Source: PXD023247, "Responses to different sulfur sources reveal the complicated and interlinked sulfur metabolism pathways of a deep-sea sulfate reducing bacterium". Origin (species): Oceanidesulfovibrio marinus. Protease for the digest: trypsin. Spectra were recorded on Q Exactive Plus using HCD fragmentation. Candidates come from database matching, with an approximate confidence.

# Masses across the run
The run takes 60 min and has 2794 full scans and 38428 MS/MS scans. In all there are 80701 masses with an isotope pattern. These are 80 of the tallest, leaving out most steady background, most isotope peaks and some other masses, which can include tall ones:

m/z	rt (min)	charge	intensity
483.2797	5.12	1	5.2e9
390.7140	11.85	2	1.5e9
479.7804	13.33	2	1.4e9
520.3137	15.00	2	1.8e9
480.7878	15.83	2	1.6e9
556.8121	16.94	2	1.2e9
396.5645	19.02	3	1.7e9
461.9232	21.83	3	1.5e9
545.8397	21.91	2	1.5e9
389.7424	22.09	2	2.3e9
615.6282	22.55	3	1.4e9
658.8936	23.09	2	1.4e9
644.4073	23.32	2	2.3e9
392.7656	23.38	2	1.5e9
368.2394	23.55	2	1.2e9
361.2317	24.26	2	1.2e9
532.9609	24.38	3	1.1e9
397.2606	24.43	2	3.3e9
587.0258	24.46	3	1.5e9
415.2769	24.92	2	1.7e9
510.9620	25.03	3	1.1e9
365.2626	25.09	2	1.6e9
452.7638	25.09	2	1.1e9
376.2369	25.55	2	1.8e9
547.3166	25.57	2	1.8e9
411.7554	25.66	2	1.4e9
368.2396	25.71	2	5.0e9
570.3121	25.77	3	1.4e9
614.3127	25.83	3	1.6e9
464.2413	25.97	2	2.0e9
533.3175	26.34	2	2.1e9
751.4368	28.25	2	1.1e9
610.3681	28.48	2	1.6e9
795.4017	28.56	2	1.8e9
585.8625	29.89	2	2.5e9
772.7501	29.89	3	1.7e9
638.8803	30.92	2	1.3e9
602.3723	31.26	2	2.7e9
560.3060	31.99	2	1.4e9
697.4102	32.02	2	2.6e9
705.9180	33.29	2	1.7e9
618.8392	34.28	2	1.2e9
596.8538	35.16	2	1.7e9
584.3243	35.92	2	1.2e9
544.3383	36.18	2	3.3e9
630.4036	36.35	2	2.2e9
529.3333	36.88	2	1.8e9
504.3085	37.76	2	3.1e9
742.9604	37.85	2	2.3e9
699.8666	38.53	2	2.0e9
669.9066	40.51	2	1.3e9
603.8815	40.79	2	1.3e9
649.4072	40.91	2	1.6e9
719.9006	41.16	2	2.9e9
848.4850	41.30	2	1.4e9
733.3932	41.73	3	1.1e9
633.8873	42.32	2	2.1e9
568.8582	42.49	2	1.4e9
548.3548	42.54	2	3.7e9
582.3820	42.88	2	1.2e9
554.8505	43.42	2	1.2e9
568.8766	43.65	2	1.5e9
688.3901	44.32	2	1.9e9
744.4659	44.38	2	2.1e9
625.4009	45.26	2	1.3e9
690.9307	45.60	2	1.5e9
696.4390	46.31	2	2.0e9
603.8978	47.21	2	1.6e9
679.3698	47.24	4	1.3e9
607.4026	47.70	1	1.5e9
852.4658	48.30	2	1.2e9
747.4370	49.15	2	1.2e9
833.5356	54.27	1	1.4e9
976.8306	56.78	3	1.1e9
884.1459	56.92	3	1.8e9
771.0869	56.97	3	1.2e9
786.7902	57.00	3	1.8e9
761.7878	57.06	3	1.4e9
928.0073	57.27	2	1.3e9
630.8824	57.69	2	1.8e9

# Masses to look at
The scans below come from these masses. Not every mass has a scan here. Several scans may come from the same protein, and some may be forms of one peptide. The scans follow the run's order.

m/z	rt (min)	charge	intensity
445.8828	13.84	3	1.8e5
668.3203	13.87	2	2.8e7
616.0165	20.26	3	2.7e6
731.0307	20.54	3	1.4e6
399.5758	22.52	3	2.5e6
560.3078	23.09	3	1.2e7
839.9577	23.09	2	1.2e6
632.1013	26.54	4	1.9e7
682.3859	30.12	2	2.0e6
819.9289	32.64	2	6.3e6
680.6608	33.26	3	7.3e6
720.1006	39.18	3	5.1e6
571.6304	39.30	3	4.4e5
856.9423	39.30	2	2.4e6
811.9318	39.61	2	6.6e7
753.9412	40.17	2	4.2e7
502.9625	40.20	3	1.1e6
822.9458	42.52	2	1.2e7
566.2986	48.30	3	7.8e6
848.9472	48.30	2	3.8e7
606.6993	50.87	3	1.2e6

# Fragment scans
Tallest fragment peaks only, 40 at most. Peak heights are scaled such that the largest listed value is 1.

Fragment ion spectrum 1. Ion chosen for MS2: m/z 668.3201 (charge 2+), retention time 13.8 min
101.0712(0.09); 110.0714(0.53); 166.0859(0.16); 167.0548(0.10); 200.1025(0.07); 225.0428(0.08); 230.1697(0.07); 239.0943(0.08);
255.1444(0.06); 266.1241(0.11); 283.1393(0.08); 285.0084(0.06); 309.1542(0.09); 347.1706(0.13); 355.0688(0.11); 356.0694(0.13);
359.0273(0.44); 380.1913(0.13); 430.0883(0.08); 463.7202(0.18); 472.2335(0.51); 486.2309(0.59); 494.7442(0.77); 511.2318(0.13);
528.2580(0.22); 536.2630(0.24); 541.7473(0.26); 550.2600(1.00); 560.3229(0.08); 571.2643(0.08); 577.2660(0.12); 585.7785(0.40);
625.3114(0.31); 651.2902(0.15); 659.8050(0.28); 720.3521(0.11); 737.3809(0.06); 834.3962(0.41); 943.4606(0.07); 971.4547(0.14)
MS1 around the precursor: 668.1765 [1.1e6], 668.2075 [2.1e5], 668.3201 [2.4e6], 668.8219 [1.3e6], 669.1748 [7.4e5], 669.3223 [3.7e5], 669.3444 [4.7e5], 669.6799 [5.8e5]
Marked peaks:
Imm-Q	101.0712
Imm-H	110.0714
y1	166.0859
int(QA)	200.1025
intact tag	230.1697
int(HQ)	266.1241
y3-H2O	347.1706
b7++	486.2309
b8-NH3++	541.7473
b8++	550.2600
b4	560.3229
b9-NH3++	577.2660
b9++	585.7785
precursor-NH3++	659.8050
b5	720.3521
b6	834.3962
a7	943.4606
b7	971.4547
Proposed peptides: {"[+229.1629]-GTATC[+57.0215]NHQAF": "99%"}
Protein: Glycosyltransferase (E8L03_13080, A0ABX6NGP6)

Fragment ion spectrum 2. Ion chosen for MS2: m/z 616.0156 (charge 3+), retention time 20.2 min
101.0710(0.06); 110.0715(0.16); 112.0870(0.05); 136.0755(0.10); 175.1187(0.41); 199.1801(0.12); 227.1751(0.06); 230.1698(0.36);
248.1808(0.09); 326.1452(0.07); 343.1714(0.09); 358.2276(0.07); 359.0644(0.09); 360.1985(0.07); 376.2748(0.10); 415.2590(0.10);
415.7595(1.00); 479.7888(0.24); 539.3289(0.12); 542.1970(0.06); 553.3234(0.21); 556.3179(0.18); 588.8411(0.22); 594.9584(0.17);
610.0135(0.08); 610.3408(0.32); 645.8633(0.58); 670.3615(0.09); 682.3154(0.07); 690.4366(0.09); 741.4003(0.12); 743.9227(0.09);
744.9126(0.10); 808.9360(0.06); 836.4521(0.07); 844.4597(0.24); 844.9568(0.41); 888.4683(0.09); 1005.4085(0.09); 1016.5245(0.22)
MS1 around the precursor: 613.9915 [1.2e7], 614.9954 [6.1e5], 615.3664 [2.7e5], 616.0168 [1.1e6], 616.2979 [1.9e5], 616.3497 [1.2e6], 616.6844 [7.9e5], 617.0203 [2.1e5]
Marked peaks:
Imm-Q	101.0710
Imm-R-NH3	112.0870
y1	175.1187
intact tag	230.1698
y3-NH3	343.1714
b1	358.2276
y3	360.1985
b3++	415.7595
b4++	479.7888
b5++	553.3234
y5	556.3179
b6++	588.8411
precursor-H2O+++	610.0135
precursor-NH3+++	610.3408
b7++	645.8633
y6	670.3615
y7	741.4003
b9++	743.9227
y11++	744.9126
y8	888.4683
y9	1016.5245
Proposed peptides: {"[+229.1629]-QK[+229.1629]DQFANPVGQR": "99%"}
Protein: RsbT co-antagonist protein RsbRD N-terminal domain-containing protein (DQK91_17330, A0A6P1ZC14)

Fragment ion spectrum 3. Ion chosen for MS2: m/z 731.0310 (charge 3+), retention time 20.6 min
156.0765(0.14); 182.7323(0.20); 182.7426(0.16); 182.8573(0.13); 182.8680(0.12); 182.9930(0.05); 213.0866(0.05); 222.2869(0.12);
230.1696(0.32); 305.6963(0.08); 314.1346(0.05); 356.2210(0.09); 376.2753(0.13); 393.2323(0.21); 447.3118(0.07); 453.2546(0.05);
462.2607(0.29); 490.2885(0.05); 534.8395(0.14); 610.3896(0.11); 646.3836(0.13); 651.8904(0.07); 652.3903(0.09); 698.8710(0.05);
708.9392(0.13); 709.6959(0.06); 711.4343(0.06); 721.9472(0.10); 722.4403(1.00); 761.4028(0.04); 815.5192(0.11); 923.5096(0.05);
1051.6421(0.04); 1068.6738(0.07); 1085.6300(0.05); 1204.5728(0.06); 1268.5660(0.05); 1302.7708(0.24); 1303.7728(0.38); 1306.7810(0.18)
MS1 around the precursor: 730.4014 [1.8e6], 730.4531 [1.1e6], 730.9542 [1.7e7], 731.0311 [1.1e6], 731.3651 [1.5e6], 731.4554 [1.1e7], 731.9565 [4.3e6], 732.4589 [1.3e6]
Marked peaks:
y1	156.0765
intact tag	230.1696
y3++	305.6963
y4++	356.2210
y6-H2O++	453.2546
y6++	462.2607
b2	490.2885
y3	610.3896
precursor-CH4SO+++	709.6959
y4	711.4343
b5-CH4SO	761.4028
y6	923.5096
b9-CH4SO	1204.5728
b9	1268.5660
Proposed peptides: {"[+229.1629]-M[+15.9949]IYGDQAEDPDTPK[+229.1629]H": "90%"}
Protein: RsbT co-antagonist protein RsbRD N-terminal domain-containing protein (DQK91_17330, A0A6P1ZC14)

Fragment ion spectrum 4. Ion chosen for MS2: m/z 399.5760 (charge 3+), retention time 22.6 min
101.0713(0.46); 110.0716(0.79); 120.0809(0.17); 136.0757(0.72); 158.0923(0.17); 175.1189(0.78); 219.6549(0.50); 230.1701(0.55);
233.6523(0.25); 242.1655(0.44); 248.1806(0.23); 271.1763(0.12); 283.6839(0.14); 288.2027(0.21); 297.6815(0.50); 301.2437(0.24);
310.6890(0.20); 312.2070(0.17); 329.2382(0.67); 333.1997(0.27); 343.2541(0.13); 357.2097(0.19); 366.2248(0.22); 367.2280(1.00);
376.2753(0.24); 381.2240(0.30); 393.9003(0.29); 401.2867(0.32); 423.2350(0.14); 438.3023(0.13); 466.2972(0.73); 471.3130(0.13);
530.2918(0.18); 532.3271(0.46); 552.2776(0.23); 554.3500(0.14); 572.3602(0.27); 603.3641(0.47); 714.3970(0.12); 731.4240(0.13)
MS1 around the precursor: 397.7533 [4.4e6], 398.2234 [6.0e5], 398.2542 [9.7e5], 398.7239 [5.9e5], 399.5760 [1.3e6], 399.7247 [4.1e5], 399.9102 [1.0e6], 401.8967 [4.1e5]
Marked peaks:
Imm-Q	101.0713
Imm-H	110.0716
y1-NH3	158.0923
y1	175.1189
intact tag	230.1701
b2++	233.6523
y2-NH3	271.1763
y2	288.2027
b3++	297.6815
a1	301.2437
b1	329.2382
b4++	333.1997
precursor-NH3+++	393.9003
y3	401.2867
a2	438.3023
b2	466.2972
y4	532.3271
y5	603.3641
y6-NH3	714.3970
y6	731.4240
Proposed peptides: {"[+229.1629]-VHQAMLLR": "99%"}
Protein: Cobalt ECF transporter T component CbiQ (cbiQ, A0A6P1ZC47)

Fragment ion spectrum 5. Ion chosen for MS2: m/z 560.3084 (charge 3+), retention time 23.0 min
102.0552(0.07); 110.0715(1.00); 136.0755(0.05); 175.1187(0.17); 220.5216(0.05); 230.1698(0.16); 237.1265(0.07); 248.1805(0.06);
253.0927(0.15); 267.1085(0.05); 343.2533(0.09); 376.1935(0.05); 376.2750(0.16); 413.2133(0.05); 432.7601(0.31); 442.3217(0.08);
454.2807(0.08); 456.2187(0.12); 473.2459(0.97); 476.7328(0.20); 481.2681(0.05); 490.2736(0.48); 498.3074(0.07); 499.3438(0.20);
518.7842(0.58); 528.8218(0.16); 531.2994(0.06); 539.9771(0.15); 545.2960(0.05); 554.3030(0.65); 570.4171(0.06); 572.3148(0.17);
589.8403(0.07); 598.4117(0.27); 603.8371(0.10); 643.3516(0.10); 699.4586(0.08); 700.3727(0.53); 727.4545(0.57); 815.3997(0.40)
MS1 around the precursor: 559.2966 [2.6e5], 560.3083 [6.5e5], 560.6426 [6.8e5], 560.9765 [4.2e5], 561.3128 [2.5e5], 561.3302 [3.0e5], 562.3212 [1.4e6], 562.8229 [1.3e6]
Marked peaks:
Imm-E	102.0552
Imm-H	110.0715
y1	175.1187
intact tag	230.1698
y5++	237.1265
int(HD)	253.0927
int(EH)	267.1085
b1	343.2533
y4	376.1935
b6++	432.7601
b2	442.3217
y5-NH3	456.2187
y5	473.2459
y10++	476.7328
b7-H2O++	481.2681
b7++	490.2736
b3	499.3438
b8++	518.7842
b9-H2O++	545.2960
b9++	554.3030
a4	570.4171
y6	572.3148
b4	598.4117
b10++	603.8371
y7	643.3516
a5	699.4586
y8	700.3727
b5	727.4545
y9	815.3997
Proposed peptides: {"[+229.1629]-LVGVEHDGAVPGGSR": "99%"}
Protein: Bacteriophage CI repressor (E8L03_17960, A0ABX6NJC8)

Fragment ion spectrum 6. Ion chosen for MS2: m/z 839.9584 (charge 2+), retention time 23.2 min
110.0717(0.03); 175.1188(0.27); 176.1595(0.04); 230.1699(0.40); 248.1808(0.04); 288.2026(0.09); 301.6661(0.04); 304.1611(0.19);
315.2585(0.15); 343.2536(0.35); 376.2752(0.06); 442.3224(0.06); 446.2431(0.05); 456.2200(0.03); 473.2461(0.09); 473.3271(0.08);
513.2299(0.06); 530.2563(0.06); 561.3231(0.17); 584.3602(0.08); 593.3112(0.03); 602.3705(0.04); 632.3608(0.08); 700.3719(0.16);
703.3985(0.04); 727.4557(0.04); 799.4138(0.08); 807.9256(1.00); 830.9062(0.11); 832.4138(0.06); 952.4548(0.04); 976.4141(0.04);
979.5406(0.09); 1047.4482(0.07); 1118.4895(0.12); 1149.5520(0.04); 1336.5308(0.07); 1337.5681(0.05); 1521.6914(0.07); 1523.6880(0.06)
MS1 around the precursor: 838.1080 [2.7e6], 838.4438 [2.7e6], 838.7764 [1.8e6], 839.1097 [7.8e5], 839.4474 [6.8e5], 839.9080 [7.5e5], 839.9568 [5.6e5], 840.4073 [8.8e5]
Same neutral mass as scan 5, in a different charge state and at about the same time. Shared peaks include scan 5's b1, b2, b5, y1, y5 and y8.
Marked peaks:
Imm-H	110.0717
y1	175.1188
intact tag	230.1699
a1	315.2585
b1	343.2536
b2	442.3224
y5-NH3	456.2200
y5	473.2461
y8	700.3719
b5	727.4557
y10	952.4548
b7	979.5406
Proposed peptides: {"[+229.1629]-LVGVEHDGAVPGGSR": "90%"}
Protein: Bacteriophage CI repressor (E8L03_17960, A0ABX6NJC8)

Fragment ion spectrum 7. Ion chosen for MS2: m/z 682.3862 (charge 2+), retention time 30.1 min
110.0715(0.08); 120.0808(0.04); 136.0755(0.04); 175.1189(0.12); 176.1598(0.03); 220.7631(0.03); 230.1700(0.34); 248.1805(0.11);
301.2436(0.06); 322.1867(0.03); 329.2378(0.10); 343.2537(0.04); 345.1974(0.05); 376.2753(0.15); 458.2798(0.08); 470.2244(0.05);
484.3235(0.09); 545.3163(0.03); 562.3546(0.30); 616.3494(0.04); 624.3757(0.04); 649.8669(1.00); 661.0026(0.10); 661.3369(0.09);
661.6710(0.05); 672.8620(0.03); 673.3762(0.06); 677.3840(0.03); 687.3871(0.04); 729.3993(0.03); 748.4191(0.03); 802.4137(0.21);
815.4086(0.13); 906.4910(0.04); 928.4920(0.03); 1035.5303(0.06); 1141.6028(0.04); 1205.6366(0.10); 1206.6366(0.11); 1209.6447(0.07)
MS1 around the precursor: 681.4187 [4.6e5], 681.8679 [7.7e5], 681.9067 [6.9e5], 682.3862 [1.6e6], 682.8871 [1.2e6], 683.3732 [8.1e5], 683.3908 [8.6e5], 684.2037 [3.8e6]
Marked peaks:
intact tag	230.1700
a1	301.2436
b1	329.2378
y1	376.2753
b2	458.2798
b3	545.3163
y2	562.3546
b4	616.3494
precursor-H2O++	673.3762
y3	677.3840
b5	687.3871
y4	748.4191
b6	802.4137
y6	906.4910
y7	1035.5303
Proposed peptides: {"[+229.1629]-VESAADWK[+229.1629]": "99%"}
Protein: ATP-grasp domain-containing protein (E8L03_03710, A0ABX6NLV3)

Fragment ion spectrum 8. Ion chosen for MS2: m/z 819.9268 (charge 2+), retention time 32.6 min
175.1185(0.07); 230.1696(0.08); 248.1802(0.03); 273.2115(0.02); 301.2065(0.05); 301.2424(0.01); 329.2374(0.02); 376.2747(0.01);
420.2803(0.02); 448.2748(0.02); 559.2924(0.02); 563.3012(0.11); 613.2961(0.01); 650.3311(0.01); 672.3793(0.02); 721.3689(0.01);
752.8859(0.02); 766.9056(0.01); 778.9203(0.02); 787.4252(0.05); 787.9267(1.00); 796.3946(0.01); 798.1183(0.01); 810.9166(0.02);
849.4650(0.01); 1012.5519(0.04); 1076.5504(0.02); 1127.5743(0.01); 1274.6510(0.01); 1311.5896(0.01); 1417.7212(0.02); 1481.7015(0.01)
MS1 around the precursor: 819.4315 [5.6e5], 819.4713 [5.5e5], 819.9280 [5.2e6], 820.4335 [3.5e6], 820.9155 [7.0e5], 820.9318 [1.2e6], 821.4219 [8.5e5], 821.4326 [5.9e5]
Marked peaks:
y1	175.1185
intact tag	230.1696
a1	273.2115
b1	301.2065
a2	420.2803
b2	448.2748
y7	559.2924
b3	563.3012
b4	650.3311
y8	672.3793
b5	721.3689
precursor-CH4SO++	787.9267
precursor-H2O++	810.9166
y12-CH4SO	1012.5519
y12	1076.5504
y13-CH4SO	1127.5743
y14-CH4SO	1274.6510
Proposed peptides: {"[+229.1629]-AFDSAM[+15.9949]VLGAGGAAR": "99%"}
Protein: Shikimate dehydrogenase (NADP(+)) (aroE, A0ABX6NK50)

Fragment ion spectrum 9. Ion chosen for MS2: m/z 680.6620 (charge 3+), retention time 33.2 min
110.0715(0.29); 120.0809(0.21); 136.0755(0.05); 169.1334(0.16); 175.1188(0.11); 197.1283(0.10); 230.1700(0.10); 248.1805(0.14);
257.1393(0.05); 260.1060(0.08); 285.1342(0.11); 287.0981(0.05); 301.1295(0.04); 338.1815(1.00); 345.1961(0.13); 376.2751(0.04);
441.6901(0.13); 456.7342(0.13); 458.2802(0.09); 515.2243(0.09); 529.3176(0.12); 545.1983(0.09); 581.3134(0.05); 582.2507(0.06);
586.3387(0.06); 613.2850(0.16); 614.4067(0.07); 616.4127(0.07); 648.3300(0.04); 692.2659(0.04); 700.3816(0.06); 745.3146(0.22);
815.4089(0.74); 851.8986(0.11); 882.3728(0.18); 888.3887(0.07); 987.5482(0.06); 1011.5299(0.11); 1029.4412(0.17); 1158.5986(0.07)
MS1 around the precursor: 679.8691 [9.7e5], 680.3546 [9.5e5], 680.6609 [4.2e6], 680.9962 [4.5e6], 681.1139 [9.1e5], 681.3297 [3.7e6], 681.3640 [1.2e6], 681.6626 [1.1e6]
Marked peaks:
Imm-H	110.0715
Imm-F	120.0809
Imm-Y	136.0755
int(PV-CO)	169.1334
y1	175.1188
int(PV)	197.1283
intact tag	230.1700
int(FH-CO)	257.1393
int(FH)	285.1342
int(GGGD)	287.0981
int(HY)	301.1295
y2	338.1815
b1	345.1961
y6++	441.6901
b2	458.2802
y7++	515.2243
b3	529.3176
int(HYED)	545.1983
y4	582.2507
b4	586.3387
y9++	613.2850
b11++	648.3300
b6	700.3816
y5	745.3146
b7	815.4089
b14++	851.8986
y6	882.3728
b9	1011.5299
y7	1029.4412
b10	1158.5986
Proposed peptides: {"[+229.1629]-DIAGGGDPVFHYEDYR": "99%"}
Protein: Epoxyqueuosine reductase QueH (queH, A0A6P1ZIF3)

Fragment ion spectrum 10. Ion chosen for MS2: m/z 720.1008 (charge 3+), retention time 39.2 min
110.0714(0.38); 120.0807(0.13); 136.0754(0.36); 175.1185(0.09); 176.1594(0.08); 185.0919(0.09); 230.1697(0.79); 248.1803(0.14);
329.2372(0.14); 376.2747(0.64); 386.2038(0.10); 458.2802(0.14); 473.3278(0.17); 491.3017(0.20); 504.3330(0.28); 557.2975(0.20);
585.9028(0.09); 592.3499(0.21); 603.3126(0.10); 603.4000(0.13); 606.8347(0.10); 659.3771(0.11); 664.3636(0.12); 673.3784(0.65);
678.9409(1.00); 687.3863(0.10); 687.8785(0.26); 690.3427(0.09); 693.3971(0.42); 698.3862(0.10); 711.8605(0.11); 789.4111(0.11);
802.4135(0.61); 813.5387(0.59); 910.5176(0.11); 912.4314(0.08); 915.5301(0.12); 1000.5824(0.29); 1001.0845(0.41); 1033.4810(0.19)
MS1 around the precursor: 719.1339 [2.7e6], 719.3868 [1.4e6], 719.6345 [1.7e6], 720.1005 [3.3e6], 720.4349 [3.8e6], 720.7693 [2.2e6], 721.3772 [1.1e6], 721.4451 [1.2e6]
Compared with scan 7, the neutral mass is about 794.52 Da heavier. Shared peaks include that scan's b1, b2, b5, b6 and y1.
Marked peaks:
intact tag	230.1697
b1	329.2372
y1	376.2747
b2	458.2802
y2	504.3330
y6++	585.9028
y3	603.4000
b8++	673.3784
y7++	678.9409
b5	687.3863
b6	802.4135
y5	813.5387
y12++	915.5301
Proposed peptides: {"[+229.1629]-VESAADWK[+229.1629]PIVQK[+229.1629]": "99%"}
Protein: ATP-grasp domain-containing protein (E8L03_03710, A0ABX6NLV3)

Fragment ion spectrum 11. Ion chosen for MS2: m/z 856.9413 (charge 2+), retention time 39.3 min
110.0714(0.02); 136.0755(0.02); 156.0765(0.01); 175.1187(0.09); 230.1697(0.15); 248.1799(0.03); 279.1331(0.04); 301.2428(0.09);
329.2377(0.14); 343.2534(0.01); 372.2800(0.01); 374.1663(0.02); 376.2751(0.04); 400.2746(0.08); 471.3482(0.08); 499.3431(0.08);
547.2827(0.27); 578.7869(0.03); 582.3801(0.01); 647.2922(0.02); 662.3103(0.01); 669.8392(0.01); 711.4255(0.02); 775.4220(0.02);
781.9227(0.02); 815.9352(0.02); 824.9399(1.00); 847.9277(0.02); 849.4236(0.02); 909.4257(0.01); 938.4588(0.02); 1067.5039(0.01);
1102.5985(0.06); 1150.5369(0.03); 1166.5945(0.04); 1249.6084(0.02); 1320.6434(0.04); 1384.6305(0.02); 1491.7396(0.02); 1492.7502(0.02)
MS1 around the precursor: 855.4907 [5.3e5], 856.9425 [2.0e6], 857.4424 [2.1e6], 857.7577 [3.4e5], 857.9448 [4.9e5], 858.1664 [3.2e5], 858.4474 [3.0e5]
Marked peaks:
Imm-Y	136.0755
y1	175.1187
intact tag	230.1697
a1	301.2428
b1	329.2377
a2	372.2800
y3-NH3	374.1663
b2	400.2746
a3	471.3482
b3	499.3431
y5	547.2827
b4-CH4SO	582.3801
y6	662.3103
b5-CH4SO	711.4255
b5	775.4220
precursor-CH4SO++	824.9399
precursor-H2O++	847.9277
y8	938.4588
y9	1067.5039
b8-CH4SO	1102.5985
y10-CH4SO	1150.5369
b8	1166.5945
y11-CH4SO	1249.6084
y12-CH4SO	1320.6434
y12	1384.6305
Proposed peptides: {"[+229.1629]-VAVM[+15.9949]EYLDGVSER": "99%"}
Protein: Shikimate dehydrogenase (NADP(+)) (aroE, A0ABX6NK50)

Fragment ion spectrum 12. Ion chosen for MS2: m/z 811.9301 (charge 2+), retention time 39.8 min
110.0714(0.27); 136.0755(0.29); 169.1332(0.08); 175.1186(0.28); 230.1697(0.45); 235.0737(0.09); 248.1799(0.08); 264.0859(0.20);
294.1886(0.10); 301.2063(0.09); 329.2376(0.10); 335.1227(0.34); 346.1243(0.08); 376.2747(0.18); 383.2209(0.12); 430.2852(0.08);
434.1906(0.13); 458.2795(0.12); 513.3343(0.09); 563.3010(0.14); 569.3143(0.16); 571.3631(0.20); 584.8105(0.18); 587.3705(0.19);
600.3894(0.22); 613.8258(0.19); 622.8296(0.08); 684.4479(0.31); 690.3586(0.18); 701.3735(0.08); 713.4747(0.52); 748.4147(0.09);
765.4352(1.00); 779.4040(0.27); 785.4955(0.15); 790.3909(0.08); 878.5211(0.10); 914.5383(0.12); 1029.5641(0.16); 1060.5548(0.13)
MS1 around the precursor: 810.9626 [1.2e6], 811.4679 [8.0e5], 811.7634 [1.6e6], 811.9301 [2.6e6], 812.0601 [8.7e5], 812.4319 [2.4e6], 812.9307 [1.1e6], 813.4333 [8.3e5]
Compared with scan 8, the neutral mass is about 15.99 Da lighter. Recurring here: that scan's b1, b3 and y1. Moved by the same mass: scan 8's y12 to 1060.5548.
Marked peaks:
y1	175.1186
intact tag	230.1697
b1	301.2063
b3	563.3010
y12	1060.5548
Proposed peptides: {"[+229.1629]-AFDSAMVLGAGGAAR": "60%", "something unlisted": "40%"}
Protein: Shikimate dehydrogenase (NADP(+)) (aroE, A0ABX6NK50), if the peptide is right

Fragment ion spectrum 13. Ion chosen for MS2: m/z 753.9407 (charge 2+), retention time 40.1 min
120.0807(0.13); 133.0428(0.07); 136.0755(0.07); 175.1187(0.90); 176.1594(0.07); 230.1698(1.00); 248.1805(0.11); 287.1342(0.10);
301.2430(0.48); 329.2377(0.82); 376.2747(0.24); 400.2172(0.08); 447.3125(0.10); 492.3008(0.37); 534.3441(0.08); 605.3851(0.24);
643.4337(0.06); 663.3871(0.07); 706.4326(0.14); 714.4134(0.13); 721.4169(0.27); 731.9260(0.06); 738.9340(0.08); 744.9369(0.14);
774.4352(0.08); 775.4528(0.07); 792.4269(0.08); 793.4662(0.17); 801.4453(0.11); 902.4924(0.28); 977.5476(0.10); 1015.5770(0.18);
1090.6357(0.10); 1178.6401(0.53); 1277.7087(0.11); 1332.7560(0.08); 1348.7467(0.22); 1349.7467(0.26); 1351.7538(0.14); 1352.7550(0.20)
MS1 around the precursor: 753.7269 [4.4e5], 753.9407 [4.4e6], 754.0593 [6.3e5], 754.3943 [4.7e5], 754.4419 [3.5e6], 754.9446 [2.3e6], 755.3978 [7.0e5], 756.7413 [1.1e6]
Marked peaks:
Imm-Y	136.0755
y1	175.1187
intact tag	230.1698
y2-NH3	287.1342
a1	301.2430
b1	329.2377
y3-NH3	400.2172
b2	492.3008
b3	605.3851
b4	706.4326
y6	714.4134
precursor-H2O++	744.9369
b5-H2O	775.4528
b5	793.4662
y7	801.4453
y8	902.4924
b7	977.5476
y9	1015.5770
b8	1090.6357
y10	1178.6401
b10	1332.7560
Proposed peptides: {"[+229.1629]-VYITSPSIIER": "99%"}
Protein: ATP-grasp domain-containing protein (E8L03_03710, A0ABX6NLV3)

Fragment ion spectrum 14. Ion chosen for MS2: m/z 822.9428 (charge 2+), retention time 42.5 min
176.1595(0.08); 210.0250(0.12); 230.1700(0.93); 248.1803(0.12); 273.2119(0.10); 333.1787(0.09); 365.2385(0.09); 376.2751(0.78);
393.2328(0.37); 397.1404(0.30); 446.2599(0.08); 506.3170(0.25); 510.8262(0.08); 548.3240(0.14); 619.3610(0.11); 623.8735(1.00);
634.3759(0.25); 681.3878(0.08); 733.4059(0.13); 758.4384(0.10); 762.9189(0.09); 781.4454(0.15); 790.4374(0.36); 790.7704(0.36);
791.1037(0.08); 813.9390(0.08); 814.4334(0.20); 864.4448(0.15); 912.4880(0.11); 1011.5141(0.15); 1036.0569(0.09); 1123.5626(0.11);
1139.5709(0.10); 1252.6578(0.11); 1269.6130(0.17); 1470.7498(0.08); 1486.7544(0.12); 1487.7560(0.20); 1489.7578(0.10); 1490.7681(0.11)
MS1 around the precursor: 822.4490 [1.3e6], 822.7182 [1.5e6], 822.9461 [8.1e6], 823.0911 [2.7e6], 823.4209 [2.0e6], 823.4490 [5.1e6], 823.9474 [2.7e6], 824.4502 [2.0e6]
Marked peaks:
intact tag	230.1700
a1	365.2385
y1	376.2751
b1	393.2328
b2	506.3170
y3	548.3240
y4	619.3610
b3	634.3759
y5	733.4059
b4	781.4454
precursor-H2O++	813.9390
precursor-NH3++	814.4334
y6	864.4448
b5	912.4880
y7	1011.5141
y8	1139.5709
y9	1252.6578
b9	1269.6130
Proposed peptides: {"[+229.1629]-YLQFMNAGDK[+229.1629]": "99%"}
Protein: Glycosyltransferase (E8L03_13080, A0ABX6NGP6)

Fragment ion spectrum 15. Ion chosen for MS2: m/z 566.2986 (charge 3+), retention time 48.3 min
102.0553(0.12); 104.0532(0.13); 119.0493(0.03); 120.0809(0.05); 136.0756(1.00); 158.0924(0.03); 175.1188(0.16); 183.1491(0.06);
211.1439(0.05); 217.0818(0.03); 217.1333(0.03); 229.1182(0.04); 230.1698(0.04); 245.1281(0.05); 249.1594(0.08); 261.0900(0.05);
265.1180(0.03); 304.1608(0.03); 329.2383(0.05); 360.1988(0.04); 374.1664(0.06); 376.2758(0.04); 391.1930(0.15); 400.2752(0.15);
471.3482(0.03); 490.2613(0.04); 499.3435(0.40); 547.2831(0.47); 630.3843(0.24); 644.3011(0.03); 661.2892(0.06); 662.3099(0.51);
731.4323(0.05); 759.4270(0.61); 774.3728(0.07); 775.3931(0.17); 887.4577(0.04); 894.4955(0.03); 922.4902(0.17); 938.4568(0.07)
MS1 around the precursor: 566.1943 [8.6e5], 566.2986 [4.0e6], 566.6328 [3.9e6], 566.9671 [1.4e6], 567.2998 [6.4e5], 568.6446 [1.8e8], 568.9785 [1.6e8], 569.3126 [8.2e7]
Relative to scan 11, this peptide measures about 15.99 Da lighter. The peaks in common include scan 11's b1, b2, b3, y1, y5, y6 and y8. Shifted by that mass: scan 11's b5 to 759.4270.
Marked peaks:
Imm-E	102.0553
Imm-M	104.0532
Imm-Y	136.0756
y1-NH3	158.0924
y1	175.1188
int(SE)	217.0818
int(LD)	229.1182
intact tag	230.1698
int(ME)	261.0900
y2	304.1608
b1	329.2383
y3-NH3	374.1664
y3	391.1930
b2	400.2752
a3	471.3482
y4	490.2613
b3	499.3435
y5	547.2831
b4	630.3843
y6-H2O	644.3011
y6	662.3099
a5	731.4323
b5	759.4270
y7	775.3931
a6	894.4955
b6	922.4902
y8	938.4568
Proposed peptides: {"[+229.1629]-VAVMEYLDGVSER": "99%"}
Protein: Shikimate dehydrogenase (NADP(+)) (aroE, A0ABX6NK50)

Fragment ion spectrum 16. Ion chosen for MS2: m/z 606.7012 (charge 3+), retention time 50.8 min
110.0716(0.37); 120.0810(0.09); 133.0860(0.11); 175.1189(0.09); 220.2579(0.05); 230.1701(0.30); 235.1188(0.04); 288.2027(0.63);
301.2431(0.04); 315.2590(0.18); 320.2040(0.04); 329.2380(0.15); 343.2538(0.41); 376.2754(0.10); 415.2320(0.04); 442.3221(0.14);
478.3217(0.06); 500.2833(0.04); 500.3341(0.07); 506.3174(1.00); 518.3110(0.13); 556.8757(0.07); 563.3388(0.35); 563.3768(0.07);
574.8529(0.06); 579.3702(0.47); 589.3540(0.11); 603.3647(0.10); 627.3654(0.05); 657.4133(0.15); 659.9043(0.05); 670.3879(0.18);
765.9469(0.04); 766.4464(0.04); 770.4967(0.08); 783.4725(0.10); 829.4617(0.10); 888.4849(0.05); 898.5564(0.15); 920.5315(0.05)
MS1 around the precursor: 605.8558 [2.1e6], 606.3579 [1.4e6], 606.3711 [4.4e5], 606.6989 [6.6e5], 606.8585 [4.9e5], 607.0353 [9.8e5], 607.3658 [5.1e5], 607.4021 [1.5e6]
Marked peaks:
Imm-H	110.0716
y1	175.1189
intact tag	230.1701
y2	288.2027
y4	500.2833
b8++	518.3110
b9++	574.8529
b10++	603.3647
b5	657.4133
b11++	659.9043
y6	670.3879
b13++	765.9469
y7-NH3	766.4464
b6	770.4967
y7	783.4725
b7	898.5564
y8	920.5315
Proposed peptides: {"[+229.1629]-AALTALQHLGIPDIR": "99%"}
Protein: Shikimate dehydrogenase (NADP(+)) (aroE, A0ABX6NK50)

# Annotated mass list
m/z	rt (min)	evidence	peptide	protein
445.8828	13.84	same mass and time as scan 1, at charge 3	[+229.1629]-GTATC[+57.0215]NHQAF	Glycosyltransferase (A0ABX6NGP6)
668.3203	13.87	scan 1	[+229.1629]-GTATC[+57.0215]NHQAF	Glycosyltransferase (A0ABX6NGP6)
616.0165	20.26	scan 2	[+229.1629]-QK[+229.1629]DQFANPVGQR	RsbT co-antagonist protein RsbRD N-terminal domain-containing protein (A0A6P1ZC14)
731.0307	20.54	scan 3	[+229.1629]-M[+15.9949]IYGDQAEDPDTPK[+229.1629]H	RsbT co-antagonist protein RsbRD N-terminal domain-containing protein (A0A6P1ZC14)
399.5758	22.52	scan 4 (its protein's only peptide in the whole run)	[+229.1629]-VHQAMLLR	cbiQ (rests on one peptide)
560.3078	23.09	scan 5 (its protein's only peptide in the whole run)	[+229.1629]-LVGVEHDGAVPGGSR	Bacteriophage CI repressor (A0ABX6NJC8) (rests on one peptide)
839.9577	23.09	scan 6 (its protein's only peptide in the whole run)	[+229.1629]-LVGVEHDGAVPGGSR	Bacteriophage CI repressor (A0ABX6NJC8) (rests on one peptide)
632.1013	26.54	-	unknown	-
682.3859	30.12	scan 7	[+229.1629]-VESAADWK[+229.1629]	ATP-grasp domain-containing protein (A0ABX6NLV3)
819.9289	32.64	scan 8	[+229.1629]-AFDSAM[+15.9949]VLGAGGAAR	aroE
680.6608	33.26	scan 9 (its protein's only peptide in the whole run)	[+229.1629]-DIAGGGDPVFHYEDYR	queH (rests on one peptide)
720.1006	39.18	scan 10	[+229.1629]-VESAADWK[+229.1629]PIVQK[+229.1629]	ATP-grasp domain-containing protein (A0ABX6NLV3)
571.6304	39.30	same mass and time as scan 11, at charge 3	[+229.1629]-VAVM[+15.9949]EYLDGVSER	aroE
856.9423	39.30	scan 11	[+229.1629]-VAVM[+15.9949]EYLDGVSER	aroE
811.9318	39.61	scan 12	[+229.1629]-AFDSAMVLGAGGAAR (uncertain)	aroE, if the peptide is right
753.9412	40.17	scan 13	[+229.1629]-VYITSPSIIER	ATP-grasp domain-containing protein (A0ABX6NLV3)
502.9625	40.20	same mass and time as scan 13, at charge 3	[+229.1629]-VYITSPSIIER	ATP-grasp domain-containing protein (A0ABX6NLV3)
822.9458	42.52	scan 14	[+229.1629]-YLQFMNAGDK[+229.1629]	Glycosyltransferase (A0ABX6NGP6)
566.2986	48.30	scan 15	[+229.1629]-VAVMEYLDGVSER	aroE
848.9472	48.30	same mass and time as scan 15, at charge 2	[+229.1629]-VAVMEYLDGVSER	aroE
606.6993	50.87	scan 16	[+229.1629]-AALTALQHLGIPDIR	aroE

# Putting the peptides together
- Scans 1 and 14: 2 peptides of Glycosyltransferase (E8L03_13080, A0ABX6NGP6). These scans cover residues 84-93 and 145-154 of its 252 residues.
- Scans 2 and 3: 2 peptides of RsbT co-antagonist protein RsbRD N-terminal domain-containing protein (DQK91_17330, A0A6P1ZC14). These scans cover residues 37-48 and 165-179 of its 179 residues.
- Scans 7, 10 and 13: 3 peptides of ATP-grasp domain-containing protein (E8L03_03710, A0ABX6NLV3). These scans cover residues 141-153 and 218-228 of its 389 residues.
- Scans 8, 11, 15 and 16: 3 peptides of Shikimate dehydrogenase (NADP(+)) (aroE, A0ABX6NK50). These scans cover residues 77-89 and 126-155 of its 279 residues. Scan 12 may belong here too.